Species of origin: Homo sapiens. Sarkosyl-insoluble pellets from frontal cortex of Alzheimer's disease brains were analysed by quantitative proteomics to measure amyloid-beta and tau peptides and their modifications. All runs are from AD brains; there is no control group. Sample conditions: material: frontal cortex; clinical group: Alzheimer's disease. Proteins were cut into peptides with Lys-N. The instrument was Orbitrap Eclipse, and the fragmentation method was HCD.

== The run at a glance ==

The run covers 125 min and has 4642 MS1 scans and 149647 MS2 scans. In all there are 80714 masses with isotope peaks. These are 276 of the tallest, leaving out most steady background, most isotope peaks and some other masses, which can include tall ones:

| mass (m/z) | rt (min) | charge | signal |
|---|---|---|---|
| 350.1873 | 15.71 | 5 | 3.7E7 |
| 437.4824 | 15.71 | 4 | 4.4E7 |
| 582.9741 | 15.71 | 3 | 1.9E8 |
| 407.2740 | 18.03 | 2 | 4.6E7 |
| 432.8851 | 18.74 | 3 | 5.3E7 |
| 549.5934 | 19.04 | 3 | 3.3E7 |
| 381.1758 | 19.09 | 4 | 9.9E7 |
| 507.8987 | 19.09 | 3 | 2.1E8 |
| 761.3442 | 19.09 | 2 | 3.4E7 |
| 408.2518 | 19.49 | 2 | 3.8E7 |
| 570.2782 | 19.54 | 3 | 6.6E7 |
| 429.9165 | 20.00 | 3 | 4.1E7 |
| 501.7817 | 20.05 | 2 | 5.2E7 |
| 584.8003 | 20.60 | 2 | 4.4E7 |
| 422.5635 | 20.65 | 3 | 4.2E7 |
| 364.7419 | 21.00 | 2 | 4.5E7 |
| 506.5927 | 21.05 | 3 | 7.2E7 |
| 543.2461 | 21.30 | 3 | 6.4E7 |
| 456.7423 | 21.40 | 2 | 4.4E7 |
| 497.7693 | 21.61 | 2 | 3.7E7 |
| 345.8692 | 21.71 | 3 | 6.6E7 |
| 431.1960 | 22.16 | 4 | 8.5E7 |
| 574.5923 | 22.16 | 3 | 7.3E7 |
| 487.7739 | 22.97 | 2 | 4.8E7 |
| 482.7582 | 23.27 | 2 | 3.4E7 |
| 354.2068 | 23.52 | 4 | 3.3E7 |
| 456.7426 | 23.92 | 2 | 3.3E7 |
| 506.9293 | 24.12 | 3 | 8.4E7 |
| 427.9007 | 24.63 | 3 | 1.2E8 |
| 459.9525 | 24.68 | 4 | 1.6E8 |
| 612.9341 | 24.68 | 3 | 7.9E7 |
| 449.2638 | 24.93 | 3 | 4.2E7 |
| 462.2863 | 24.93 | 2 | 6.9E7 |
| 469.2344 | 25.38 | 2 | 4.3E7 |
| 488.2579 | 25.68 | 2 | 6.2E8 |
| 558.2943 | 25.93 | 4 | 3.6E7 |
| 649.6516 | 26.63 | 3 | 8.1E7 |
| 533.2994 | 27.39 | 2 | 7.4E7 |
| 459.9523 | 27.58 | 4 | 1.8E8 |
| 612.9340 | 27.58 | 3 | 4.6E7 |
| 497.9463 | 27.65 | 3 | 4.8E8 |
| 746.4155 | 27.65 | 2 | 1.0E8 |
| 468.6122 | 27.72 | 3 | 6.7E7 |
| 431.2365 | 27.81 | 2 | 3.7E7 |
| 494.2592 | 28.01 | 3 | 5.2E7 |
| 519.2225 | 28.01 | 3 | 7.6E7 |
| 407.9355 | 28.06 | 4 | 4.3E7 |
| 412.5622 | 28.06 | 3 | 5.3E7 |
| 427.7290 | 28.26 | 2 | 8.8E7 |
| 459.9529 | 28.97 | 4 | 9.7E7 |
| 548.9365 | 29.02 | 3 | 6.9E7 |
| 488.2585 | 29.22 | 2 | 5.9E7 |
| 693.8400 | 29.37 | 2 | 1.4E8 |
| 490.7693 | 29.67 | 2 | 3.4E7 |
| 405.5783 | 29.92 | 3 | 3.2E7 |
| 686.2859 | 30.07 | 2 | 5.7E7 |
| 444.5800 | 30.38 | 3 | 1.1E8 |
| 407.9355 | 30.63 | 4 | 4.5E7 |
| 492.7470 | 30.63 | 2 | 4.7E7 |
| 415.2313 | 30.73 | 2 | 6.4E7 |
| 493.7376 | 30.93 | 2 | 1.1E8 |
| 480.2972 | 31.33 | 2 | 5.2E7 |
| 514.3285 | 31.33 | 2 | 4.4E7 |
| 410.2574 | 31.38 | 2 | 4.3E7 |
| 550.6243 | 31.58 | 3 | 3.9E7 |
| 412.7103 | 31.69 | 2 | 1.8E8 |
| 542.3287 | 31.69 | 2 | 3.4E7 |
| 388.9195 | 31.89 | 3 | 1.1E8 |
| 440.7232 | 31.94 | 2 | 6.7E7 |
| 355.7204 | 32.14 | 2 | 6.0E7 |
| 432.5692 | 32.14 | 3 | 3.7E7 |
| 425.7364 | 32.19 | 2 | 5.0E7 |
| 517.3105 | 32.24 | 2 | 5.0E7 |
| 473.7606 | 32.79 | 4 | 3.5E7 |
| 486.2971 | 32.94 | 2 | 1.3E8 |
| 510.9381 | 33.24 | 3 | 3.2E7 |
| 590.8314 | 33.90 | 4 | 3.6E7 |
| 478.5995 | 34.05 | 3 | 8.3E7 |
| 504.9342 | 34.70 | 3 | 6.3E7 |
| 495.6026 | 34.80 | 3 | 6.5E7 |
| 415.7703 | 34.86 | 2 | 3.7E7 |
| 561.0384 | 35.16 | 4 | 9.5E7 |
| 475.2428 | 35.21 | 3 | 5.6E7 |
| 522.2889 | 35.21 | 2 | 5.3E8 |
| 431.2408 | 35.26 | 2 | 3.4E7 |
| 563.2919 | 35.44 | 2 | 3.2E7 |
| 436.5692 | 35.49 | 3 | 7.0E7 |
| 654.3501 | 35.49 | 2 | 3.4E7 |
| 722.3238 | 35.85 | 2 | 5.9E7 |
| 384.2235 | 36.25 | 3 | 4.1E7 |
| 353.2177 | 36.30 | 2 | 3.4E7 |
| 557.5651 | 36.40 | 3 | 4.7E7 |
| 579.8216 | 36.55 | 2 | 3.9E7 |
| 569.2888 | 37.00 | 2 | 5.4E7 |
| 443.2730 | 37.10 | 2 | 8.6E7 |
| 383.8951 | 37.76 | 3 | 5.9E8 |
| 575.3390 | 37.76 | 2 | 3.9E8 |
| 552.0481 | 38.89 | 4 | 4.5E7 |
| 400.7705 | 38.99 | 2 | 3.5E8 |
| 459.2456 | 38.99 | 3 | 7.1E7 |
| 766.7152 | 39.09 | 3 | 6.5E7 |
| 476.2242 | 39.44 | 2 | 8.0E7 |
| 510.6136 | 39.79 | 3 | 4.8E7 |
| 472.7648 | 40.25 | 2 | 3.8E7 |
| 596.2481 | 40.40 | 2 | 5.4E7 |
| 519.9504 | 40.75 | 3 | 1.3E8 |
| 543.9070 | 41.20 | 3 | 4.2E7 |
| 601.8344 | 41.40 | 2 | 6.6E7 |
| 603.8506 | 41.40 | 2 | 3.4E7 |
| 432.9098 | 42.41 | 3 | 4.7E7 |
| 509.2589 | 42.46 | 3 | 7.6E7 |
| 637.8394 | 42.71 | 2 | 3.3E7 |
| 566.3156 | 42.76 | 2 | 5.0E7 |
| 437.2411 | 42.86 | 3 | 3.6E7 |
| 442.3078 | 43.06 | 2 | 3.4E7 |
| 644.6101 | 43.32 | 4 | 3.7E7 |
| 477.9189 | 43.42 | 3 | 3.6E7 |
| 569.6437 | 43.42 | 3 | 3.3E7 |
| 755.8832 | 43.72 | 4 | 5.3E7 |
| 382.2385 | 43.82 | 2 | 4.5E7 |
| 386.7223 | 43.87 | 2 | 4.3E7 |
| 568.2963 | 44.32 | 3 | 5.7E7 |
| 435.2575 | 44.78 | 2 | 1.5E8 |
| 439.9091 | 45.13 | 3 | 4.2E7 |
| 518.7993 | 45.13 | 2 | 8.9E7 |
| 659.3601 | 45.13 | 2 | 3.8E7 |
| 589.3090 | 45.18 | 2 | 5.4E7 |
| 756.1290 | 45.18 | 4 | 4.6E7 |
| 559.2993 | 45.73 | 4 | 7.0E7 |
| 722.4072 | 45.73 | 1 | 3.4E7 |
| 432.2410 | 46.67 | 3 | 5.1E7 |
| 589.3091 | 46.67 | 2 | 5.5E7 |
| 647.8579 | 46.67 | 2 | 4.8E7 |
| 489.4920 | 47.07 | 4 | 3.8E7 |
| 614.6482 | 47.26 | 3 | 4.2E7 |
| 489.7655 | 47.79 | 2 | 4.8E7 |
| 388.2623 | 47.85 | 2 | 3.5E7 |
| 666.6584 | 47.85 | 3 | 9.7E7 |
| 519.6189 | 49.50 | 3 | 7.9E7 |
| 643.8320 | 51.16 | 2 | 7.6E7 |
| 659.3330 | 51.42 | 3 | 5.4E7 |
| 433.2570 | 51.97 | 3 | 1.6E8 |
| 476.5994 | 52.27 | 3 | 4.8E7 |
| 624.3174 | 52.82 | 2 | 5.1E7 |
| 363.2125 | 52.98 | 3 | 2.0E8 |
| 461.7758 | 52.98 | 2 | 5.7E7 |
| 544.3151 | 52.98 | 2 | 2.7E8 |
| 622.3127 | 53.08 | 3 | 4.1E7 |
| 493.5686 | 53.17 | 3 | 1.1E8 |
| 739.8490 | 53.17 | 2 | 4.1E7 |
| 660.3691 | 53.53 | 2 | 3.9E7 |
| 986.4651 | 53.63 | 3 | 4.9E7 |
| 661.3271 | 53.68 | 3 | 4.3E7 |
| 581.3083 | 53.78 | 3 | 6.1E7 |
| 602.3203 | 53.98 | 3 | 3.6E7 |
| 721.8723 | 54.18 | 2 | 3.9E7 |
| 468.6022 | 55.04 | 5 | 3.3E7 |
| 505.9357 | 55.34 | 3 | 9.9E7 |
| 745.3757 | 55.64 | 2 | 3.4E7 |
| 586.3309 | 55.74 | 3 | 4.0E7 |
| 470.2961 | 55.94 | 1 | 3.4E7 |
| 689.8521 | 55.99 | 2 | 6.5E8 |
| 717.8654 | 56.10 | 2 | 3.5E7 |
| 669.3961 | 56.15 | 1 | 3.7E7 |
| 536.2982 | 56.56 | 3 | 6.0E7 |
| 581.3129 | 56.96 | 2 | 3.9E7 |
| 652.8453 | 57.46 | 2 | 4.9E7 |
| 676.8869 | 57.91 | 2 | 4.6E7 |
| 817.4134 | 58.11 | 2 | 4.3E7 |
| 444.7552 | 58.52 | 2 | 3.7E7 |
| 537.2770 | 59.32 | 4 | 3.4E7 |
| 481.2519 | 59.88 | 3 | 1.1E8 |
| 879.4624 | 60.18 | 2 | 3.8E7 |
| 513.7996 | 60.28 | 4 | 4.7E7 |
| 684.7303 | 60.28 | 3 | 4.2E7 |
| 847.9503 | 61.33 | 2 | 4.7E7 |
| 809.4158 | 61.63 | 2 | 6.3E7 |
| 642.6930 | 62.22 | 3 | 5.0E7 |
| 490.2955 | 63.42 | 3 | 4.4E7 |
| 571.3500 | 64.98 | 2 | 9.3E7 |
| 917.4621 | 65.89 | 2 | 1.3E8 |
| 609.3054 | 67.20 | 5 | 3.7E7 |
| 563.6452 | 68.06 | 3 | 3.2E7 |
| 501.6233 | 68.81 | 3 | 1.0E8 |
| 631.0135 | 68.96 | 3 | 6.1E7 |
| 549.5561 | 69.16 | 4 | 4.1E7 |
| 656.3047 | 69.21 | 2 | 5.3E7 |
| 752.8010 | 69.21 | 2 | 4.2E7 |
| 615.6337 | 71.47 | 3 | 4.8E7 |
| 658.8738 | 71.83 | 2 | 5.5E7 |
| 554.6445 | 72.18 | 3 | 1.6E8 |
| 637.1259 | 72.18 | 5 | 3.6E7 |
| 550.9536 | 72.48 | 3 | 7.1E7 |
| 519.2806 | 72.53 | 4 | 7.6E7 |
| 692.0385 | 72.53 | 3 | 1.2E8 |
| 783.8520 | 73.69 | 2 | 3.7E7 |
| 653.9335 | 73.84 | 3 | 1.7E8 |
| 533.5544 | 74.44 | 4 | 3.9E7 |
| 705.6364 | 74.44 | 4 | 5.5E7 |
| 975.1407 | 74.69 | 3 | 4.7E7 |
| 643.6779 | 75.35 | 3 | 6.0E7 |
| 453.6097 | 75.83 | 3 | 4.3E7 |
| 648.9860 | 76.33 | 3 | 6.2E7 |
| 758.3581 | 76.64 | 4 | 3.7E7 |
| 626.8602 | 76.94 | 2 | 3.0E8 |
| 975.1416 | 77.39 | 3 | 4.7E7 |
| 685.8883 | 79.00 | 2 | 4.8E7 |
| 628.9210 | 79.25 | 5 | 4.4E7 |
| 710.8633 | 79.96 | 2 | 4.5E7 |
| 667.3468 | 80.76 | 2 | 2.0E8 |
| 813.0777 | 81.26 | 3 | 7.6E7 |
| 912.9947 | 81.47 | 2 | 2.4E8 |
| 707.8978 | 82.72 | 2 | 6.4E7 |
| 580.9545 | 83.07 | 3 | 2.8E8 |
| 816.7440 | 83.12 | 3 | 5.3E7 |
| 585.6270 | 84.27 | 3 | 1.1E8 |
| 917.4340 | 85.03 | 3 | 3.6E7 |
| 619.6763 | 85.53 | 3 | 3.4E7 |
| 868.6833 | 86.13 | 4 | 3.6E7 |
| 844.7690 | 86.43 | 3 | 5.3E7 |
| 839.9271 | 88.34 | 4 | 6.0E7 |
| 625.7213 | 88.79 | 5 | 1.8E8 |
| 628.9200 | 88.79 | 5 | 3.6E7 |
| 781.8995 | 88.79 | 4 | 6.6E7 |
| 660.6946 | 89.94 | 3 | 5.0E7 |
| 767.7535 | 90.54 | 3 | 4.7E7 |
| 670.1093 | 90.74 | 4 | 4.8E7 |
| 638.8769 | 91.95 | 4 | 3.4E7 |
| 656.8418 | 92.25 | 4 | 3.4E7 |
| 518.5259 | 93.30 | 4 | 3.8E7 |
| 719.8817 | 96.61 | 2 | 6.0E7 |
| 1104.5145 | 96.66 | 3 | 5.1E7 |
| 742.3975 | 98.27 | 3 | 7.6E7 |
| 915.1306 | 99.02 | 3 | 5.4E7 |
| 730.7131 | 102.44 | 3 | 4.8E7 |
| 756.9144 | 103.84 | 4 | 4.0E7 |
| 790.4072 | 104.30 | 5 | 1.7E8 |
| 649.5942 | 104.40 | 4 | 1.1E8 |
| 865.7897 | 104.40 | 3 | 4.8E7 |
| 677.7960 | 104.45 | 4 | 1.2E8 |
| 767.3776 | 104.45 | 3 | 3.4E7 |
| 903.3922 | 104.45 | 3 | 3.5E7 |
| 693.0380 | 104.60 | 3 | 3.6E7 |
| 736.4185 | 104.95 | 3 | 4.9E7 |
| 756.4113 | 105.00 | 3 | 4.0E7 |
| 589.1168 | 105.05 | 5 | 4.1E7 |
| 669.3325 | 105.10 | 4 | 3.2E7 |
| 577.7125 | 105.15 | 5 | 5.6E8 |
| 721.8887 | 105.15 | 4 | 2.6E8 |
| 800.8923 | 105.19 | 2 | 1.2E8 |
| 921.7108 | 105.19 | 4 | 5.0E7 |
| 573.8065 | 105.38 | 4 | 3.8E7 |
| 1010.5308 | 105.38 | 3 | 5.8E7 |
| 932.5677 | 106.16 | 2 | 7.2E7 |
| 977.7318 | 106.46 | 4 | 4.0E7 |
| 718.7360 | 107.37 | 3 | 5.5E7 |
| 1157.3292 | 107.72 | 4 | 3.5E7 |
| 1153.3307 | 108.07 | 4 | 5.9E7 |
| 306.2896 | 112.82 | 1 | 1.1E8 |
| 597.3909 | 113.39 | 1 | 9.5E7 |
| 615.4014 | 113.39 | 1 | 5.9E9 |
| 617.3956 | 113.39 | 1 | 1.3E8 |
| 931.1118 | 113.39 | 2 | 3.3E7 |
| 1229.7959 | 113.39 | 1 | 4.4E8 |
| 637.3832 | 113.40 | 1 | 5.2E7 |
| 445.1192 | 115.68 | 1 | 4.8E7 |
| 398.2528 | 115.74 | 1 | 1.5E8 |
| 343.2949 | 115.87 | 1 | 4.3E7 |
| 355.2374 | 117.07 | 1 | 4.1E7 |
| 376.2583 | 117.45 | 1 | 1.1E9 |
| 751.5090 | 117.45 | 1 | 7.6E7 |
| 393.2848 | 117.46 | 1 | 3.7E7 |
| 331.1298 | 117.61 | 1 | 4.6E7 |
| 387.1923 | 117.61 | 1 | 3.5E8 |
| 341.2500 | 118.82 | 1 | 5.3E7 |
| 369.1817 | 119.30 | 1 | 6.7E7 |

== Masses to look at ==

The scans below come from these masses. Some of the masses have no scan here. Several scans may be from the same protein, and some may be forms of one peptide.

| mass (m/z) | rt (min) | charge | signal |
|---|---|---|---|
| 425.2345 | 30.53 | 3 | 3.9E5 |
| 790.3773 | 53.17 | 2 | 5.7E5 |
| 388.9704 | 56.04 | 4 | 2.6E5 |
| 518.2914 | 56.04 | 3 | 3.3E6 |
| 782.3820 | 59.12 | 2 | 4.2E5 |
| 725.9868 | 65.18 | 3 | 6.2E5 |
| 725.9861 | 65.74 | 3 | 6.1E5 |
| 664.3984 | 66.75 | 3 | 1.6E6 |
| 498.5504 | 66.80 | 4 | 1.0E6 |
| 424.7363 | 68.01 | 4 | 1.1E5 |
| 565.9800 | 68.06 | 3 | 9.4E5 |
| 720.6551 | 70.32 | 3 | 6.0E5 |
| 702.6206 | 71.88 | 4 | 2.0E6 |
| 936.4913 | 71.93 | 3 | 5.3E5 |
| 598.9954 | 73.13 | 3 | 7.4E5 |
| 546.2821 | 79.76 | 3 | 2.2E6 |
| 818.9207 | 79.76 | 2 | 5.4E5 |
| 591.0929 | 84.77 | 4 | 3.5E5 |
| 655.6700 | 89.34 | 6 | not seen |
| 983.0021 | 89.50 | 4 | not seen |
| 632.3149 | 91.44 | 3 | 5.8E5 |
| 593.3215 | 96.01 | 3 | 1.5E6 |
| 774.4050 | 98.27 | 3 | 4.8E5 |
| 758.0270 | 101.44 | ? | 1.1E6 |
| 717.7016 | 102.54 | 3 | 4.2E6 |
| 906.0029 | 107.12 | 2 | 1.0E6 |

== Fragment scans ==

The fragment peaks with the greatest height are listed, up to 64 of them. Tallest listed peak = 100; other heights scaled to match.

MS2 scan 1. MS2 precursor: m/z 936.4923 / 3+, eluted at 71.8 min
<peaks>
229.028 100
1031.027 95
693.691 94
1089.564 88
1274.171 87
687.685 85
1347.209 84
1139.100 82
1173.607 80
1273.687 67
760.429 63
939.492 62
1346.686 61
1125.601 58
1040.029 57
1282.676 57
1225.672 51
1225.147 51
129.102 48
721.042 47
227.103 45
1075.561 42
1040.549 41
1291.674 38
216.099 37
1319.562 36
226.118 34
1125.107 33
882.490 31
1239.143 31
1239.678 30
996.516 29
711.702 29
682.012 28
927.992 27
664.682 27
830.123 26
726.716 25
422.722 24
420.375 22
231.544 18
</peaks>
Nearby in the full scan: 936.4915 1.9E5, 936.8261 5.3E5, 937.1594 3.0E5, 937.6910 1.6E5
Sequences that fit:
1. KNRPNRLIVDEAINEDNSVVSLSQP (confidence 90%)
From: Transitional endoplasmic reticulum ATPase (VCP, P55072)
Matched peaks: 216.099 (internal-SQ) | 226.118 (b2-NH3) | 227.103 (y2-NH3) | 760.429 (b13^2) | 939.492 (b16^2) | 996.516 (b17^2) | 1031.027 (b18-H2O^2) | 1040.029 (b18^2) | 1089.564 (b19^2) | 1139.100 (b20^2) | 1173.607 (b21-H2O^2) | 1239.143 (b22^2) | 1273.687 (b23-H2O^2) | 1274.171 (b23-NH3^2) | 1282.676 (b23^2) | 1346.686 (b24^2)

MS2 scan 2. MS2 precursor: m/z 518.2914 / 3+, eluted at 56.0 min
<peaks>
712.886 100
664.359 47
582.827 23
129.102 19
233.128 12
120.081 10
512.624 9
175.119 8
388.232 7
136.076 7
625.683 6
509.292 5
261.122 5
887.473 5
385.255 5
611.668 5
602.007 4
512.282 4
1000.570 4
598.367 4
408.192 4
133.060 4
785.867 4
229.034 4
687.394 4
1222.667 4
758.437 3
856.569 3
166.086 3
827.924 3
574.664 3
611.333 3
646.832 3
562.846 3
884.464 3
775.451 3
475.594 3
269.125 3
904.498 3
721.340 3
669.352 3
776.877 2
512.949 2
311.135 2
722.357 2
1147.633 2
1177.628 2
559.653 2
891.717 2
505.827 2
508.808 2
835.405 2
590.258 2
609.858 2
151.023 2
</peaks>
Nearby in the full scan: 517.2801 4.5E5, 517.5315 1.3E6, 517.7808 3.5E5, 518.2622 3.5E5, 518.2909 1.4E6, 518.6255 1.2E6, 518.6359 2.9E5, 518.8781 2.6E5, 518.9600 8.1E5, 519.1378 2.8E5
Sequences that fit:
1. KPYFLEAYRPIR (confidence 99%)
From: Transitional endoplasmic reticulum ATPase (VCP, P55072)
Matched peaks: 120.081 (imm(F)) | 136.076 (imm(Y)) | 175.119 (y1) | 233.128 (internal-PY-CO) | 261.122 (internal-PY) | 311.135 (internal-YF) | 385.255 (y3) | 388.232 (y6^2) | 408.192 (internal-PYF) | 475.594 (y11^3) | 509.292 (y8^2) | 582.827 (y9^2) | 664.359 (y10^2) | 687.394 (y5-NH3) | 712.886 (y11^2) | 775.451 (y6) | 887.473 (y7-NH3) | 904.498 (y7) | 1147.633 (y9-NH3)

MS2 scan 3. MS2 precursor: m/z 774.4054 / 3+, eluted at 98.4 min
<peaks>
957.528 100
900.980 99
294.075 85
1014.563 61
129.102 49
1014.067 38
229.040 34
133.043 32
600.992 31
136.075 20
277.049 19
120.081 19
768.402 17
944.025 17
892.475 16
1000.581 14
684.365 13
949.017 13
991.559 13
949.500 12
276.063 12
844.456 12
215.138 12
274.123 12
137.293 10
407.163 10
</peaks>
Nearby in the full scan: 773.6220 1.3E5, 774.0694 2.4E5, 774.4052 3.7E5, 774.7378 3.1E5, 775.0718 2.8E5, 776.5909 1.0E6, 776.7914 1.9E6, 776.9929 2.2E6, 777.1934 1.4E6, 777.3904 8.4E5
Sequences that fit:
1. KDNINVKQTFERLVDIIC(+57.02)D picked at isotope +1 (confidence 60%)
2. another sequence or form (confidence 40%)
From: Ras-related protein Rab-3C (RAB3C, Q96E17), if the peptide is right
Matched peaks: 120.081 (imm(F)) | 133.043 (imm(C(cam))) | 274.123 (internal-IC(+57.02)) | 276.063 (y2-H2O) | 294.075 (y2) | 407.163 (y3) | 684.365 (b6) | 768.402 (precursor-NH3^3) | 892.475 (b15-NH3^2) | 900.980 (b15^2) | 949.017 (b16-NH3^2) | 957.528 (b16^2) | 1014.067 (b17^2) | 1014.563 (b17^2 isotope)

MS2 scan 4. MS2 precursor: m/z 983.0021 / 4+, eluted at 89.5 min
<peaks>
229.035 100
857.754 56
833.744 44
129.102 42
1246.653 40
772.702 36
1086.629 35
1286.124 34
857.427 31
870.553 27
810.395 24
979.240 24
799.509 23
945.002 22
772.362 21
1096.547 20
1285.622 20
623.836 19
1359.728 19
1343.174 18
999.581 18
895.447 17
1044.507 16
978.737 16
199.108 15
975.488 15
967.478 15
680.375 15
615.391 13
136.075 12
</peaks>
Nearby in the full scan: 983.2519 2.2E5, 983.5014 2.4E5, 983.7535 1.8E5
Sequences that fit:
1. KLADDVDLEQVANETHGHVGADLAALC(+57.02)SEAALQAIRK (confidence 90%)
From: Transitional endoplasmic reticulum ATPase (VCP, P55072)
Matched peaks: 129.102 (y1-H2O) | 615.391 (y5) | 623.836 (y11^2) | 680.375 (y12^2) | 772.362 (b22^3) | 772.702 (b22^3 isotope) | 799.509 (y7) | 833.744 (b24^3) | 857.427 (b25^3) | 857.754 (b25^3 isotope) | 870.553 (y8) | 978.737 (precursor-NH3^4) | 999.581 (y9) | 1086.629 (y10) | 1096.547 (y31^3) | 1246.653 (y11) | 1285.622 (b25^2) | 1286.124 (b25^2 isotope) | 1343.174 (y26-H2O^2) | 1359.728 (y12)

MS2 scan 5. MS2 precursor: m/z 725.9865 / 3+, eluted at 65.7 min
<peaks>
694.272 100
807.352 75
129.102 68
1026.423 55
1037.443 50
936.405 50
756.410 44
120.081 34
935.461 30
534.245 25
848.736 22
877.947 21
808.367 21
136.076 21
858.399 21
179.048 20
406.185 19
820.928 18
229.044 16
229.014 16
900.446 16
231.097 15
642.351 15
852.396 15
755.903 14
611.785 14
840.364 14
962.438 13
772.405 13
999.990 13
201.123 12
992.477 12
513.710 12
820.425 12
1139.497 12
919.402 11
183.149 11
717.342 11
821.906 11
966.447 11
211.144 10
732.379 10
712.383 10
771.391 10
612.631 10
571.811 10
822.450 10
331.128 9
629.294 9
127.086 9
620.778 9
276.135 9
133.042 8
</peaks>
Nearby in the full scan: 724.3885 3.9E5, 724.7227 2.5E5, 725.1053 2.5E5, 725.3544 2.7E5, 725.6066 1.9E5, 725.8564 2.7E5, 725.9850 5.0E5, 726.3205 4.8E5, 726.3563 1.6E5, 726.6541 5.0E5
Sequences that fit:
1. KM(+15.99)TN(+0.98)GFSGADLTEIC(+57.02)QRAC(+57.02) (confidence 90%)
From: Transitional endoplasmic reticulum ATPase (VCP, P55072)
Matched peaks: 120.081 (imm(F)) | 133.042 (imm(C(cam))) | 179.048 (y1) | 231.097 (internal-TE) | 276.135 (b2) | 406.185 (y3) | 513.710 (b10^2) | 534.245 (y4) | 620.778 (b12^2) | 694.272 (y5) | 807.352 (y6) | 840.364 (b8) | 936.405 (y7) | 1026.423 (b10) | 1037.443 (y8) | 1139.497 (b11)

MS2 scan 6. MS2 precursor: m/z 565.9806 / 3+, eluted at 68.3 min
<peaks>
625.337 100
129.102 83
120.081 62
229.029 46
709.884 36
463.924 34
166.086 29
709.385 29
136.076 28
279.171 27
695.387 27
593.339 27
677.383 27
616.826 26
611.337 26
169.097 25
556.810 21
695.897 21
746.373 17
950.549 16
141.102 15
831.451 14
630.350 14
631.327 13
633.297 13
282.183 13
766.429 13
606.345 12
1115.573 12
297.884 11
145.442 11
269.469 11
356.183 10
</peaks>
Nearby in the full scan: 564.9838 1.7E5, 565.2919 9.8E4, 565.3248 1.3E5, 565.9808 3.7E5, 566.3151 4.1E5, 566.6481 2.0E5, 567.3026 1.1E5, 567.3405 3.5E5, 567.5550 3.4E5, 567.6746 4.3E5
Sequences that fit:
1. KEM(+15.99)VELPLRHPALF (confidence 90%)
From: Transitional endoplasmic reticulum ATPase (VCP, P55072)
Matched peaks: 120.081 (imm(F)) | 166.086 (y1) | 279.171 (y2) | 282.183 (internal-PAL) | 556.810 (b9^2) | 616.826 (b10-NH3^2) | 625.337 (b10^2) | 633.297 (b5) | 709.385 (b12^2) | 709.884 (b12^2 isotope) | 746.373 (b6) | 950.549 (y8)

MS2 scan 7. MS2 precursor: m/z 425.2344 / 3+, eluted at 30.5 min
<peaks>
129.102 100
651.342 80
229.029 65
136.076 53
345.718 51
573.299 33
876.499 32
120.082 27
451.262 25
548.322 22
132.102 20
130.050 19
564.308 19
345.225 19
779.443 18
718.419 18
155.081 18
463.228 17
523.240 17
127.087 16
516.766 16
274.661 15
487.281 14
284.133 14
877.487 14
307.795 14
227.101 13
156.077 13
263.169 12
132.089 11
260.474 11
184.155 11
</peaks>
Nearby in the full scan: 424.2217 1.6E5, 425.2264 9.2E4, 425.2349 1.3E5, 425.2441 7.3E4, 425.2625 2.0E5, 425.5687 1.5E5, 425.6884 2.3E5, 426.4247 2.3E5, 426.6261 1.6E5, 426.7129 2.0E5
Sequences that fit:
1. KDGPPKSFREL (confidence 99%)
From: (E3-independent) E2 ubiquitin-conjugating enzyme (UBE2O, Q9C0C9)
Matched peaks: 120.082 (imm(F)) | 132.102 (y1) | 227.101 (b2-NH3) | 487.281 (y8^2) | 564.308 (y4) | 573.299 (y10^2) | 651.342 (y5) | 779.443 (y6) | 876.499 (y7)

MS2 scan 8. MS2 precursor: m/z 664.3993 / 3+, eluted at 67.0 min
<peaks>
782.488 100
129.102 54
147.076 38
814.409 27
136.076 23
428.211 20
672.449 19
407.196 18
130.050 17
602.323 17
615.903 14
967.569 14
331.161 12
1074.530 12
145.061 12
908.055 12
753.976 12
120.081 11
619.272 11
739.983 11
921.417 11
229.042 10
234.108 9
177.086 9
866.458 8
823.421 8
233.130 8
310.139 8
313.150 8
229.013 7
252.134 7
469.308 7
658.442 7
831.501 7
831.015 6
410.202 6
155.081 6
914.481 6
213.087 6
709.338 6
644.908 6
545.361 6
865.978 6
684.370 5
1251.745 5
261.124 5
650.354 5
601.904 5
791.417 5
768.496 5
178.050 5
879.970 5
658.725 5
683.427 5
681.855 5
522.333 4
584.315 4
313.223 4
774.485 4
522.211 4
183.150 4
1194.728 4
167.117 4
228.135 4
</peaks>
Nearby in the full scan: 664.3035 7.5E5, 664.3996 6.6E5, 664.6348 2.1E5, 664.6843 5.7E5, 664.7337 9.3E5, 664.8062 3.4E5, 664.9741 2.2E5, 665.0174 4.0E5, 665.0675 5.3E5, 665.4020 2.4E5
Sequences that fit:
1. KAIGVKPPRGILLYGPPGTG (confidence 90%)
From: Transitional endoplasmic reticulum ATPase (VCP, P55072)
Matched peaks: 136.076 (imm(Y)) | 177.086 (y2) | 234.108 (y3) | 252.134 (internal-GPP) | 313.150 (y4-H2O) | 313.223 (b3) | 331.161 (y4) | 410.202 (y5-H2O) | 428.211 (y5) | 469.308 (b5) | 615.903 (b12^2) | 658.725 (precursor-NH3^3) | 672.449 (b13^2) | 753.976 (b14^2) | 774.485 (b8-NH3) | 782.488 (b15^2) | 831.015 (b16^2) | 908.055 (b18^2)

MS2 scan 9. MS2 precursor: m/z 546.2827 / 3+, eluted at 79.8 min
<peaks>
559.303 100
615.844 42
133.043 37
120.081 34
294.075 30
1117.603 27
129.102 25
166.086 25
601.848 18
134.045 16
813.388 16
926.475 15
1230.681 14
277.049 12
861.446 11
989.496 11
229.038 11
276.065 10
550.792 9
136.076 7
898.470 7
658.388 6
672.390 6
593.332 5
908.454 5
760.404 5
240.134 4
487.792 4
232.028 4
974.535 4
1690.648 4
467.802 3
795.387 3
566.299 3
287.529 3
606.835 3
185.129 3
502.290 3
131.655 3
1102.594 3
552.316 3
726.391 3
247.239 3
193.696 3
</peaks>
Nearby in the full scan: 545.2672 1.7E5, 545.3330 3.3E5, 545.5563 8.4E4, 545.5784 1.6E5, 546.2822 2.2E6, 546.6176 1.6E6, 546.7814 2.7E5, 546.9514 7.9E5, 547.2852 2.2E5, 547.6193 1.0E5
Sequences that fit:
1. KQTFERLVDIIC(+57.02)D (confidence 90%)
From: Ras-related protein Rab-3C (RAB3C, Q96E17)
Matched peaks: 120.081 (b2-H2O^2) | 133.043 (imm(C(cam))) | 134.045 (y1) | 240.134 (b2-NH3) | 276.065 (y2-H2O) | 294.075 (y2) | 550.792 (b9-NH3^2) | 559.303 (b9^2) | 606.835 (b10-H2O^2) | 615.844 (b10^2) | 672.390 (b11^2) | 1117.603 (b9) | 1230.681 (b10)

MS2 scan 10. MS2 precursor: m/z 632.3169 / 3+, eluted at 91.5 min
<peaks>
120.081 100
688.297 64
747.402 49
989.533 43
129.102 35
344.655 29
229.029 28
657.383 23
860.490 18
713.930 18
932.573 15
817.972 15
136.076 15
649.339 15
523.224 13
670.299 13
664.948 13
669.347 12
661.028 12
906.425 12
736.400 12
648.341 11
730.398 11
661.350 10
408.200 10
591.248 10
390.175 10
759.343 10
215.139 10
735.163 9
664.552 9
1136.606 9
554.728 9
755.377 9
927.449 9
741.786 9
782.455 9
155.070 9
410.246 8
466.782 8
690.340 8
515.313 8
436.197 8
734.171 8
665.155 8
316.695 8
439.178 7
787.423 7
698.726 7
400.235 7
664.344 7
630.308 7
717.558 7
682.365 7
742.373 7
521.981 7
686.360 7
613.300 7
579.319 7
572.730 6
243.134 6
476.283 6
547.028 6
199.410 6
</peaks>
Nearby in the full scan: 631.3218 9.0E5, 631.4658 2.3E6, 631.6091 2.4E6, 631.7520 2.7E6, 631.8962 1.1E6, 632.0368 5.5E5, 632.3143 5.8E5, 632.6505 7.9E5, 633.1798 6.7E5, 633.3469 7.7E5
Sequences that fit:
1. KGEVFSVLEFAPSNHSF (confidence 99%)
From: (E3-independent) E2 ubiquitin-conjugating enzyme (UBE2O, Q9C0C9)
Matched peaks: 120.081 (imm(F)) | 215.139 (internal-LE-CO) | 243.134 (internal-LE) | 344.655 (y6^2) | 390.175 (y3) | 436.197 (internal-PSNH) | 523.224 (internal-PSNHS) | 591.248 (y5) | 648.341 (b6) | 670.299 (y6-H2O) | 688.297 (y6) | 747.402 (b7) | 759.343 (y7) | 860.490 (b8) | 906.425 (y8) | 989.533 (b9) | 1136.606 (b10)

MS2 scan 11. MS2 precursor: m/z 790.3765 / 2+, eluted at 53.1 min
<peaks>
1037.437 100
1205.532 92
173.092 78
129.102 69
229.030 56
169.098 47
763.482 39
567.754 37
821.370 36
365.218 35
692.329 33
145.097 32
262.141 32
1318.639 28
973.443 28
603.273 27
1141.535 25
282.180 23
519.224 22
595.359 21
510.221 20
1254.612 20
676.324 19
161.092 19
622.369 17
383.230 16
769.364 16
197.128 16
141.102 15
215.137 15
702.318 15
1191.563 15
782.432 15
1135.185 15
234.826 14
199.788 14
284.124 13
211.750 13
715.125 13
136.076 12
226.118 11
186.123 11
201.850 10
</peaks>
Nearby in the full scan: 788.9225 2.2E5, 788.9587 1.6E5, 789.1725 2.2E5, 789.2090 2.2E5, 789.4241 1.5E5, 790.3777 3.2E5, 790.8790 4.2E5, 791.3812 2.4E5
Sequences that fit:
1. KM(+15.99)SESLETDPAITAA (confidence 99%)
From: Ras-related protein Rab-3C (RAB3C, Q96E17)
Matched peaks: 161.092 (y2) | 262.141 (y3) | 282.180 (internal-PAI) | 284.124 (internal-DPA) | 383.230 (internal-PAIT) | 510.221 (b9-H2O^2) | 519.224 (b9^2) | 567.754 (b10^2) | 603.273 (b11^2) | 692.329 (b6) | 821.370 (b7) | 973.443 (b9-CH4SO) | 1037.437 (b9) | 1141.535 (b11-CH4SO) | 1205.532 (b11) | 1318.639 (b12)

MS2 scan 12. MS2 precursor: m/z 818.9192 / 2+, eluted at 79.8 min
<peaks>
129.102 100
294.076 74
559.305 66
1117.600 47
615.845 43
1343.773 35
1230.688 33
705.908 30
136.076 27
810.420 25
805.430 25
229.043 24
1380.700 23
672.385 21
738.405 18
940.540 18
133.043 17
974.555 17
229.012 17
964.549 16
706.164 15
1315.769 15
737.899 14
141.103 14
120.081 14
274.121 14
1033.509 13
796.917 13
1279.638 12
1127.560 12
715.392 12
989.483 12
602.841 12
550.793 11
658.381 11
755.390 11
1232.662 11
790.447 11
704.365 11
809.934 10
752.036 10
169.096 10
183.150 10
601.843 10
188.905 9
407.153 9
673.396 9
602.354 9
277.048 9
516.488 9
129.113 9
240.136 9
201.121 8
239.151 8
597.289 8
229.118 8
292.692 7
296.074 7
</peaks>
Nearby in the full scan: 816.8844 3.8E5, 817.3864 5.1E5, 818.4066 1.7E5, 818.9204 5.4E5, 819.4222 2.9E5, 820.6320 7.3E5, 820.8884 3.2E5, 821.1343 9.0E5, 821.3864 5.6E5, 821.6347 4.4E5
Same neutral mass as scan 9, at another charge and at about the same time. Shared peaks include that scan's b9, b9^2, b10, b10^2, b11^2 and y2.
Sequences that fit:
1. KQTFERLVDIIC(+57.02)D (confidence 90%)
From: Ras-related protein Rab-3C (RAB3C, Q96E17)
Matched peaks: 120.081 (imm(F)) | 129.113 (imm(R)) | 133.043 (imm(C(cam))) | 239.151 (b2-H2O) | 240.136 (b2-NH3) | 294.076 (y2) | 407.153 (y3) | 550.793 (b9-NH3^2) | 559.305 (b9^2) | 615.845 (b10^2) | 672.385 (b11^2) | 810.420 (precursor-NH3^2) | 1117.600 (b9) | 1230.688 (b10) | 1279.638 (y10) | 1315.769 (a11) | 1343.773 (b11) | 1380.700 (y11)

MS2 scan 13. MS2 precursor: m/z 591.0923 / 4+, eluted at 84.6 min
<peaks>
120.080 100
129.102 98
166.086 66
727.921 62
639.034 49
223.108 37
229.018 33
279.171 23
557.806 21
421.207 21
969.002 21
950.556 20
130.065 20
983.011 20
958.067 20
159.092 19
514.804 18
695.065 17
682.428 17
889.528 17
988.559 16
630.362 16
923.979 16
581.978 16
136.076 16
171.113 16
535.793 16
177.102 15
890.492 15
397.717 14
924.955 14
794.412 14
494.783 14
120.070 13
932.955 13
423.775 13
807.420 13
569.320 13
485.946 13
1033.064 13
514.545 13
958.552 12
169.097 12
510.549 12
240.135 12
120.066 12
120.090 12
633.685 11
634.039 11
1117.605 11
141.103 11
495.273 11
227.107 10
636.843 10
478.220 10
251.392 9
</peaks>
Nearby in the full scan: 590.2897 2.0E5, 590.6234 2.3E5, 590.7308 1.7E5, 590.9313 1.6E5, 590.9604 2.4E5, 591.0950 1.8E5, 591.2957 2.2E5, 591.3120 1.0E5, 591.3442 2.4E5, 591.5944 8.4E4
Compared with scan 6, the neutral mass is about 665.42 Da heavier. Recurring here: scan 6's y1, y2 and y8. Shifted by that mass, divided by the ion's charge: scan 6's b9^2 to 889.528 (b15^2 here), b10^2 to 958.067 (b16^2 here).
Sequences that fit:
1. KQLAQIKEMVELPLRHPALF (confidence 90%)
From: Transitional endoplasmic reticulum ATPase (VCP, P55072)
Matched peaks: 120.080 (b2-H2O^2) | 166.086 (y1) | 240.135 (b2-NH3) | 279.171 (y2) | 639.034 (b16^3) | 682.428 (b6) | 695.065 (b18^3) | 889.528 (b15^2) | 950.556 (y8) | 958.067 (b16^2)

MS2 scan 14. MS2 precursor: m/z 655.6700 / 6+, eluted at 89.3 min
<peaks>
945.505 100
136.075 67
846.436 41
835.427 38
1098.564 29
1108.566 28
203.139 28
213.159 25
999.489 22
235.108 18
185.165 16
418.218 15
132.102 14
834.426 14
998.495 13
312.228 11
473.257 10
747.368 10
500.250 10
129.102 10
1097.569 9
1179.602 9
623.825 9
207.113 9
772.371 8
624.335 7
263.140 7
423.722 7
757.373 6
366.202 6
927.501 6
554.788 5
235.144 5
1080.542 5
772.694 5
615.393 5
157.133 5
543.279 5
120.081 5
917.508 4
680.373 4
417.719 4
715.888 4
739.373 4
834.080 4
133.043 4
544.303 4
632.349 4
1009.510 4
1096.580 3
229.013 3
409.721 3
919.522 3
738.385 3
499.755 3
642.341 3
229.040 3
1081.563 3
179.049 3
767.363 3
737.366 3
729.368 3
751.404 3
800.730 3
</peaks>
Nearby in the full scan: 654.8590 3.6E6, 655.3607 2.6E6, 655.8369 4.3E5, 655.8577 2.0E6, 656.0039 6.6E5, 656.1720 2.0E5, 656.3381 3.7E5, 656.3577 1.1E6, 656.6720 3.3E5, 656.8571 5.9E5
The same neutral mass as scan 4, at another charge and at about the same time. Recurring here: scan 4's b22^3, y5, y11^2 and y12^2.
Sequences that fit:
1. KLADDVDLEQVANETHGHVGADLAALC(+57.02)SEAALQAIRK (confidence 90%)
From: Transitional endoplasmic reticulum ATPase (VCP, P55072)
Matched peaks: 129.102 (y1-H2O) | 133.043 (imm(C(cam))) | 263.140 (b5-H2O^2) | 500.250 (b9^2) | 543.279 (b5) | 615.393 (y5) | 623.825 (y11^2) | 624.335 (b6-H2O) | 642.341 (b6) | 680.373 (y12^2) | 715.888 (y13^2) | 739.373 (b7-H2O) | 751.404 (y14^2) | 757.373 (b7) | 772.371 (b22^3) | 999.489 (b9)
Probably mixed in: KTVTAMDVVYAL [z=2] - 132.102 (y1) | 203.139 (y2) | 366.202 (y3) | 747.368 (b7) | 846.436 (b8) | 945.505 (b9) | 1108.566 (b10) | 1179.602 (b11)

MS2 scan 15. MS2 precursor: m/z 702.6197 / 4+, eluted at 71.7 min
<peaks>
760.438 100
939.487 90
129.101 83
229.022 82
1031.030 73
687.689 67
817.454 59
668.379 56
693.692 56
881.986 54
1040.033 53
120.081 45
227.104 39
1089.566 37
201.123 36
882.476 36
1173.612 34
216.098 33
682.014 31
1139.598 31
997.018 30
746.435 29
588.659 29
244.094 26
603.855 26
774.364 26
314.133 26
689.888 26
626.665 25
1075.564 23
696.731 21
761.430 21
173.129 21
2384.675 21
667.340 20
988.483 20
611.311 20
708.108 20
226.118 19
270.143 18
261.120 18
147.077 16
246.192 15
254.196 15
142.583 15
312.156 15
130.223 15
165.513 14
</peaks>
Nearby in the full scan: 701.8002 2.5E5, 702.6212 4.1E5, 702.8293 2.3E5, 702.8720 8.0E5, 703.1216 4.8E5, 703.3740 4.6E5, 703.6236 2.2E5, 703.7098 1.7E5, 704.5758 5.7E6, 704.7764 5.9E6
The same neutral mass as scan 1, in a different charge state and at about the same time. Recurring here: scan 1's b13^2, b16^2, b18^2 and b19^2.
Sequences that fit:
1. KNRPNRLIVDEAINEDNSVVSLSQP (confidence 90%)
From: Transitional endoplasmic reticulum ATPase (VCP, P55072)
Matched peaks: 173.129 (internal-SL-CO) | 201.123 (internal-SL) | 216.098 (internal-SQ) | 226.118 (b2-NH3) | 227.104 (y2-NH3) | 244.094 (internal-NE) | 314.133 (y3-NH3) | 603.855 (b10^2) | 626.665 (b16^3) | 668.379 (b11^2) | 693.692 (b18^3) | 760.438 (b13^2) | 817.454 (b14^2) | 881.986 (b15^2) | 939.487 (b16^2) | 1031.030 (b18-H2O^2) | 1040.033 (b18^2) | 1089.566 (b19^2) | 1173.612 (b21-H2O^2)

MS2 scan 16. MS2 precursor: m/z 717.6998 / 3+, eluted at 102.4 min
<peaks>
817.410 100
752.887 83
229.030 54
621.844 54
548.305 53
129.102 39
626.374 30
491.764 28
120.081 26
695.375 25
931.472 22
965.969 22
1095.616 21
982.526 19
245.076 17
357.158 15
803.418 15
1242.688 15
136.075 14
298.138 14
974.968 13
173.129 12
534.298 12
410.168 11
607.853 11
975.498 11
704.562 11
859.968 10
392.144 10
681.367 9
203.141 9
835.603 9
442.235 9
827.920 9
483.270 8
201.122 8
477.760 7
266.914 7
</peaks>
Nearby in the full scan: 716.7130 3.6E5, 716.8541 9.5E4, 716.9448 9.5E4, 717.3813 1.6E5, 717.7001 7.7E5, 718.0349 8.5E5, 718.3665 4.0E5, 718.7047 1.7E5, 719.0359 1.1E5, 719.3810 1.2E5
Sequences that fit:
1. KARQAAPC(+57.02)VLFFDELDSIA (confidence 99%)
From: Transitional endoplasmic reticulum ATPase (VCP, P55072)
Matched peaks: 120.081 (imm(F)) | 173.129 (internal-SI-CO) | 201.122 (internal-SI) | 203.141 (y2) | 245.076 (internal-DE) | 357.158 (internal-PC(+57.02)V) | 392.144 (internal-FDE) | 442.235 (b8^2) | 491.764 (b9^2) | 548.305 (b10^2) | 621.844 (b11^2) | 626.374 (b6) | 695.375 (b12^2) | 752.887 (b13^2) | 817.410 (b14^2) | 931.472 (b16^2) | 965.969 (b17-H2O^2) | 974.968 (b17^2) | 982.526 (b9) | 1095.616 (b10) | 1242.688 (b11)

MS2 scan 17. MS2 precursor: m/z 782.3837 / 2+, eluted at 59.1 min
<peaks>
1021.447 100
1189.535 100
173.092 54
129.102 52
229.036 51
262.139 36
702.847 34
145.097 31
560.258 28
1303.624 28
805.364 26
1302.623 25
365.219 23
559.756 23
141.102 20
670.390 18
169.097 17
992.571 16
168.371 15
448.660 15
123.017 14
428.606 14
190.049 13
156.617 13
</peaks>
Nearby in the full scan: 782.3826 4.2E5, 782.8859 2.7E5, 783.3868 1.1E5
Against scan 11, this peptide measures about 15.99 Da lighter. Recurring here: scan 11's y3. Moved by the same mass, divided by the ion's charge: scan 11's b9 to 1021.447, b10^2 to 559.756, b11 to 1189.535.
Sequences that fit:
1. KMSESLETDPAITAA (confidence 90%)
From: Ras-related protein Rab-3C (RAB3C, Q96E17)
Matched peaks: 141.102 (internal-PA-CO) | 145.097 (internal-TA-CO) | 169.097 (internal-PA) | 173.092 (internal-TA) | 262.139 (y3) | 559.756 (b10^2) | 560.258 (b10^2 isotope) | 1021.447 (b9) | 1189.535 (b11) | 1302.623 (b12) | 1303.624 (b12 isotope)

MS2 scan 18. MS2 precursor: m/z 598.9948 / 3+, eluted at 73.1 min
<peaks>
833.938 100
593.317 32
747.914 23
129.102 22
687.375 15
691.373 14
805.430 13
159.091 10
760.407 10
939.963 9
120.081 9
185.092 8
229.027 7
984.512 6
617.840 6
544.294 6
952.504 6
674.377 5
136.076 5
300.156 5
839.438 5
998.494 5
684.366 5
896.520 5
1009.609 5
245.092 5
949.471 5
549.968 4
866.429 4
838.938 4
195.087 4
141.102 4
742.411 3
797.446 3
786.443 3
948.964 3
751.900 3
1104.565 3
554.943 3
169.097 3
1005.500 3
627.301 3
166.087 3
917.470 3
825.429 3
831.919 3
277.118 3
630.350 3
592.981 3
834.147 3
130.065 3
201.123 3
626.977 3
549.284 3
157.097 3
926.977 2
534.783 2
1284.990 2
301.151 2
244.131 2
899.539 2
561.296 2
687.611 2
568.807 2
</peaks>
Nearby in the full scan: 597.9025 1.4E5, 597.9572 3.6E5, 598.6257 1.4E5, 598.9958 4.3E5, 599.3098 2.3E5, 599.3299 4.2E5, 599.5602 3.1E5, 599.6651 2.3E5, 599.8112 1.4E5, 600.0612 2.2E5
Sequences that fit:
1. KGDIFLVRGGMRAVEF (confidence 99%)
From: Transitional endoplasmic reticulum ATPase (VCP, P55072)
Matched peaks: 120.081 (imm(F)) | 166.087 (y1) | 169.097 (b2-NH3) | 277.118 (y2-H2O) | 300.156 (internal-AVE) | 301.151 (b3) | 561.296 (b5) | 593.317 (precursor-NH3^3) | 617.840 (y11^2) | 691.373 (y12^2) | 742.411 (b14-NH3^2) | 747.914 (y13^2) | 805.430 (y14^2) | 825.429 (y15-NH3^2) | 833.938 (y15^2) | 866.429 (y8) | 1005.500 (y9-NH3) | 1104.565 (y10-NH3)
Probably mixed in: KGQIQEIVLVGGSTRIP [z=3] - 684.366 (b6) | 687.375 (y7) | 786.443 (y8) | 797.446 (b7) | 896.520 (b8) | 1009.609 (b9)

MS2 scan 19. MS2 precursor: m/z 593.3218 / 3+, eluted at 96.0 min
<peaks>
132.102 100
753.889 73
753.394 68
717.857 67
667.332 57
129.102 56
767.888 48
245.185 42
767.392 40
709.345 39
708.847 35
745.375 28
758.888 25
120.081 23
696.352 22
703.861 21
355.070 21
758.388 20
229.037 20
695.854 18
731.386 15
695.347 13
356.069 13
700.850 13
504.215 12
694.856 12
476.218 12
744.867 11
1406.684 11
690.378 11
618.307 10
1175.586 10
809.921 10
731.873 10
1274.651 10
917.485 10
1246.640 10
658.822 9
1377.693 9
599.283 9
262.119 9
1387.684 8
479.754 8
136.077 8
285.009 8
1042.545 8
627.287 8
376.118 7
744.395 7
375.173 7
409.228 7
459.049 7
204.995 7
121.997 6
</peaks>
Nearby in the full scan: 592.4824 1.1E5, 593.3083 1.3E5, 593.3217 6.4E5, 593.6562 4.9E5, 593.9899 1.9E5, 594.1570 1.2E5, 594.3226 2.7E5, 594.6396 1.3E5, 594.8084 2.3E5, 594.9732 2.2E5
Sequences that fit:
1. KMDELQLFRGDTVLL (confidence 90%)
From: Transitional endoplasmic reticulum ATPase (VCP, P55072)
Matched peaks: 120.081 (imm(F)) | 132.102 (y1) | 245.185 (y2) | 375.173 (b3) | 376.118 (internal-MDE) | 476.218 (a4) | 504.215 (b4) | 599.283 (b5-H2O) | 658.822 (b11-NH3^2) | 667.332 (b11^2) | 708.847 (b12-H2O^2) | 709.345 (b12-NH3^2) | 717.857 (b12^2) | 758.388 (b13-H2O^2) | 758.888 (b13-NH3^2) | 767.392 (b13^2) | 767.888 (b13^2 isotope)

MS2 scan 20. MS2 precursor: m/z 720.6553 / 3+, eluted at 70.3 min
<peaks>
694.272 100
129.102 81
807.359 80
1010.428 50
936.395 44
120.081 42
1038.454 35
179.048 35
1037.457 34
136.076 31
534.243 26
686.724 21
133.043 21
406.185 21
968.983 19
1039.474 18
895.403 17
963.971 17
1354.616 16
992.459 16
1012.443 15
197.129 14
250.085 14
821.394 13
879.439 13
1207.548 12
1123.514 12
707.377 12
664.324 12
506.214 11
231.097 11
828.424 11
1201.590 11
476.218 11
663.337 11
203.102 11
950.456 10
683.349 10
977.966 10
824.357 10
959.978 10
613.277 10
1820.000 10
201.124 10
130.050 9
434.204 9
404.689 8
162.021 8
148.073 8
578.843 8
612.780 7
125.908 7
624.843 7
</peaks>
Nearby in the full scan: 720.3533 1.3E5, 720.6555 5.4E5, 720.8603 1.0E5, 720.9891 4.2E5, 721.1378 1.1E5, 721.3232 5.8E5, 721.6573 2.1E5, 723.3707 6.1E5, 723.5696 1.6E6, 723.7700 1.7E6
Compared with scan 5, the neutral mass is about 15.99 Da lighter. The peaks in common include scan 5's y1, y3, y4, y5, y6, y7 and y8. Moved by the same mass, divided by the ion's charge: that scan's b8 to 824.357, b10 to 1010.428, b11 to 1123.514, b12^2 to 612.780.
Sequences that fit:
1. KMTN(+0.98)GFSGADLTEIC(+57.02)QRAC(+57.02) (confidence 95%)
From: Transitional endoplasmic reticulum ATPase (VCP, P55072)
Matched peaks: 120.081 (imm(F)) | 133.043 (imm(C(cam))) | 179.048 (y1) | 203.102 (internal-TE-CO) | 231.097 (internal-TE) | 250.085 (y2) | 406.185 (y3) | 476.218 (b4) | 534.243 (y4) | 612.780 (b12^2) | 613.277 (b12^2 isotope) | 694.272 (y5) | 807.359 (y6) | 824.357 (b8) | 895.403 (b9) | 936.395 (y7) | 1010.428 (b10) | 1037.457 (y8) | 1038.454 (y8 isotope) | 1123.514 (b11) | 1207.548 (b12-NH3)

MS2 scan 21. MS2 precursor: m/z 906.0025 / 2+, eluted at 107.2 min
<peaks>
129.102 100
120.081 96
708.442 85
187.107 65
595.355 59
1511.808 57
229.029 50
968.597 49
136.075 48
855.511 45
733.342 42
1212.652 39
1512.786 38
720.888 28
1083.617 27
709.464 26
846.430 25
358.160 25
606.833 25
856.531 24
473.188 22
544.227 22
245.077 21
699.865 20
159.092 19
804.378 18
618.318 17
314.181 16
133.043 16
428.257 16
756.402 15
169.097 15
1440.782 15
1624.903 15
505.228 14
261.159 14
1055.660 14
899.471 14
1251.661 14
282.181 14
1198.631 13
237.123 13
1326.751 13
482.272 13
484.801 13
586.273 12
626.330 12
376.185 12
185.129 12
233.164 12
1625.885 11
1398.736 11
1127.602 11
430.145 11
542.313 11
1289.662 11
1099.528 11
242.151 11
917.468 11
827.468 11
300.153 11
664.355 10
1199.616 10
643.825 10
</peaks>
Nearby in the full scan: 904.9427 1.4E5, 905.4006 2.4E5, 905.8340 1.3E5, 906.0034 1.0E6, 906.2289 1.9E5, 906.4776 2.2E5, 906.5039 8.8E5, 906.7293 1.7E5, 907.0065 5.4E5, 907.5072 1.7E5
Sequences that fit:
1. KNAPAIIFIDELDAIAP (confidence 99%)
From: Transitional endoplasmic reticulum ATPase (VCP, P55072)
Matched peaks: 120.081 (imm(F)) | 169.097 (y2-H2O) | 185.129 (internal-AI) | 187.107 (y2) | 233.164 (internal-IF-CO) | 245.077 (internal-DE) | 261.159 (internal-IF) | 282.181 (y3-H2O) | 300.153 (internal-LDA) | 314.181 (b3) | 358.160 (internal-IDE) | 376.185 (internal-FID) | 428.257 (b8^2) | 473.188 (internal-DELD) | 482.272 (b5) | 484.801 (b9^2) | 505.228 (internal-FIDE) | 542.313 (b10^2) | 595.355 (b6) | 606.833 (b11^2) | 708.442 (b7) | 720.888 (b13^2) | 756.402 (b14^2) | 855.511 (b8) | 968.597 (b9) | 1083.617 (b10) | 1198.631 (y11-H2O) | 1212.652 (b11) | 1440.782 (b13) | 1511.808 (b14) | 1624.903 (b15)

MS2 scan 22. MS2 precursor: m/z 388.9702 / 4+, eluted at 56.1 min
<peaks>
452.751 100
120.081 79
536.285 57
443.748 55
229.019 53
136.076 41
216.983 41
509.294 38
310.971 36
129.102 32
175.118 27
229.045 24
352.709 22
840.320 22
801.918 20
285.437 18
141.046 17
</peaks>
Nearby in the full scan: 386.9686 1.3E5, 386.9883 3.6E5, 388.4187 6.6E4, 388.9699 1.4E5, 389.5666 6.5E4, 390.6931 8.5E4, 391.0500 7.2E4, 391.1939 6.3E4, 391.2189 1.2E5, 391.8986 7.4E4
Sequences that fit:
1. KPYFLEAYRPIR (confidence 90%)
From: Transitional endoplasmic reticulum ATPase (VCP, P55072)
Matched peaks: 120.081 (imm(F)) | 136.076 (imm(Y)) | 175.118 (y1) | 352.709 (y5^2) | 443.748 (y7-H2O^2) | 452.751 (y7^2) | 509.294 (y8^2) | 536.285 (b4)

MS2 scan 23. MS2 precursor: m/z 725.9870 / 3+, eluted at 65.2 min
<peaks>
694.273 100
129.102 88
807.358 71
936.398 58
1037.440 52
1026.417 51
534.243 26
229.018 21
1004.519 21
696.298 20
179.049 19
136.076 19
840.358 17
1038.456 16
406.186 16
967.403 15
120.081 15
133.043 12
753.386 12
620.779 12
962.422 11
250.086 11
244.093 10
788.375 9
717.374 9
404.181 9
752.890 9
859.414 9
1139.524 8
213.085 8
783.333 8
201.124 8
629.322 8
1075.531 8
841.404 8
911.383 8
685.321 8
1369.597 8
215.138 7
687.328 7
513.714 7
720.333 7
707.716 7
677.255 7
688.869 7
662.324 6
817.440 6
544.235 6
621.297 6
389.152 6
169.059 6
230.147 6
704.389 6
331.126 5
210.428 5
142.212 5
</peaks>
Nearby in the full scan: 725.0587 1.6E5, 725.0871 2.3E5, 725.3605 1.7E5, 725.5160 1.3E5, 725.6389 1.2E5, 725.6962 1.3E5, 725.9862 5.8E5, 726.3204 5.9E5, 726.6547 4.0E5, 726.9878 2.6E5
The same precursor as scan 5. Shared peaks include scan 5's b12^2, y1, y3, y4, y5, y6, y7 and y8.
Sequences that fit:
1. KM(+15.99)TN(+0.98)GFSGADLTEIC(+57.02)QRAC(+57.02) (confidence 95%)
From: Transitional endoplasmic reticulum ATPase (VCP, P55072)
Matched peaks: 120.081 (imm(F)) | 133.043 (imm(C(cam))) | 179.049 (y1) | 215.138 (internal-LT) | 244.093 (internal-GAD) | 250.086 (y2) | 331.126 (internal-SGAD) | 404.181 (y6^2) | 406.186 (y3) | 513.714 (b10^2) | 534.243 (y4) | 620.779 (b12^2) | 677.255 (y5-NH3) | 694.273 (y5) | 696.298 (b6) | 783.333 (b7) | 807.358 (y6) | 840.358 (b8) | 911.383 (b9) | 936.398 (y7) | 962.422 (b10-CH4SO) | 1026.417 (b10) | 1037.440 (y8) | 1369.597 (b13)

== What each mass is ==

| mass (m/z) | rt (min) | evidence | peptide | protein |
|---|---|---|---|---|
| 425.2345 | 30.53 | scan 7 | KDGPPKSFREL | UBE2O |
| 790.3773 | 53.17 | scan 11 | KM(+15.99)SESLETDPAITAA | RAB3C |
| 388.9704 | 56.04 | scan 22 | KPYFLEAYRPIR | VCP |
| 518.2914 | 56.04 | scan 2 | KPYFLEAYRPIR | VCP |
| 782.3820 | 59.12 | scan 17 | KMSESLETDPAITAA | RAB3C |
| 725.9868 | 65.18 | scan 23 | KM(+15.99)TN(+0.98)GFSGADLTEIC(+57.02)QRAC(+57.02) | VCP |
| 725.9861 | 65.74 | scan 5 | KM(+15.99)TN(+0.98)GFSGADLTEIC(+57.02)QRAC(+57.02) | VCP |
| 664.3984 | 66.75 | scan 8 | KAIGVKPPRGILLYGPPGTG | VCP |
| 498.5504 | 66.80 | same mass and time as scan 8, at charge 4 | KAIGVKPPRGILLYGPPGTG | VCP |
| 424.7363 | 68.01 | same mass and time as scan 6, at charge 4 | KEM(+15.99)VELPLRHPALF | VCP |
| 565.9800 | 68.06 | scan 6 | KEM(+15.99)VELPLRHPALF | VCP |
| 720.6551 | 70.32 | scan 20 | KMTN(+0.98)GFSGADLTEIC(+57.02)QRAC(+57.02) | VCP |
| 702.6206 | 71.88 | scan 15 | KNRPNRLIVDEAINEDNSVVSLSQP | VCP |
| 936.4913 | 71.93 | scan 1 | KNRPNRLIVDEAINEDNSVVSLSQP | VCP |
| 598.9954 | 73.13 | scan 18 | KGDIFLVRGGMRAVEF | VCP |
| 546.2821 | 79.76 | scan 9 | KQTFERLVDIIC(+57.02)D | RAB3C |
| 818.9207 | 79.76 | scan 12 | KQTFERLVDIIC(+57.02)D | RAB3C |
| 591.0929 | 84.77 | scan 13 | KQLAQIKEMVELPLRHPALF | VCP |
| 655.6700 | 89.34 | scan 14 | KLADDVDLEQVANETHGHVGADLAALC(+57.02)SEAALQAIRK | VCP |
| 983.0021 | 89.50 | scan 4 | KLADDVDLEQVANETHGHVGADLAALC(+57.02)SEAALQAIRK | VCP |
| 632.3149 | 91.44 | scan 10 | KGEVFSVLEFAPSNHSF | UBE2O |
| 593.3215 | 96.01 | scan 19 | KMDELQLFRGDTVLL | VCP |
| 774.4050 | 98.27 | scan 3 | KDNINVKQTFERLVDIIC(+57.02)D picked at isotope +1 (uncertain) | RAB3C, if the peptide is right |
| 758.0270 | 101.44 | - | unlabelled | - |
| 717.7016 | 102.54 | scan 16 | KARQAAPC(+57.02)VLFFDELDSIA | VCP |
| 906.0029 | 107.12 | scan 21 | KNAPAIIFIDELDAIAP | VCP |

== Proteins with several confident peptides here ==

- Scans 1, 2, 4, 5, 6, 8, 13, 14, 15, 16, 18, 19, 20, 21, 22 and 23: 11 peptides of Transitional endoplasmic reticulum ATPase (VCP, P55072). These scans cover residues 20-59, 136-163, 211-250, 295-311, 389-425, 565-583 and 677-695 of its 806 residues.
- Scans 7 and 10: 2 peptides of (E3-independent) E2 ubiquitin-conjugating enzyme (UBE2O, Q9C0C9). These scans cover residues 804-814 and 925-941 of its 1292 residues.
- Scans 9, 11, 12 and 17: 2 peptides of Ras-related protein Rab-3C (RAB3C, Q96E17). These scans cover residues 181-208 of its 227 residues. Scan 3 may belong here too.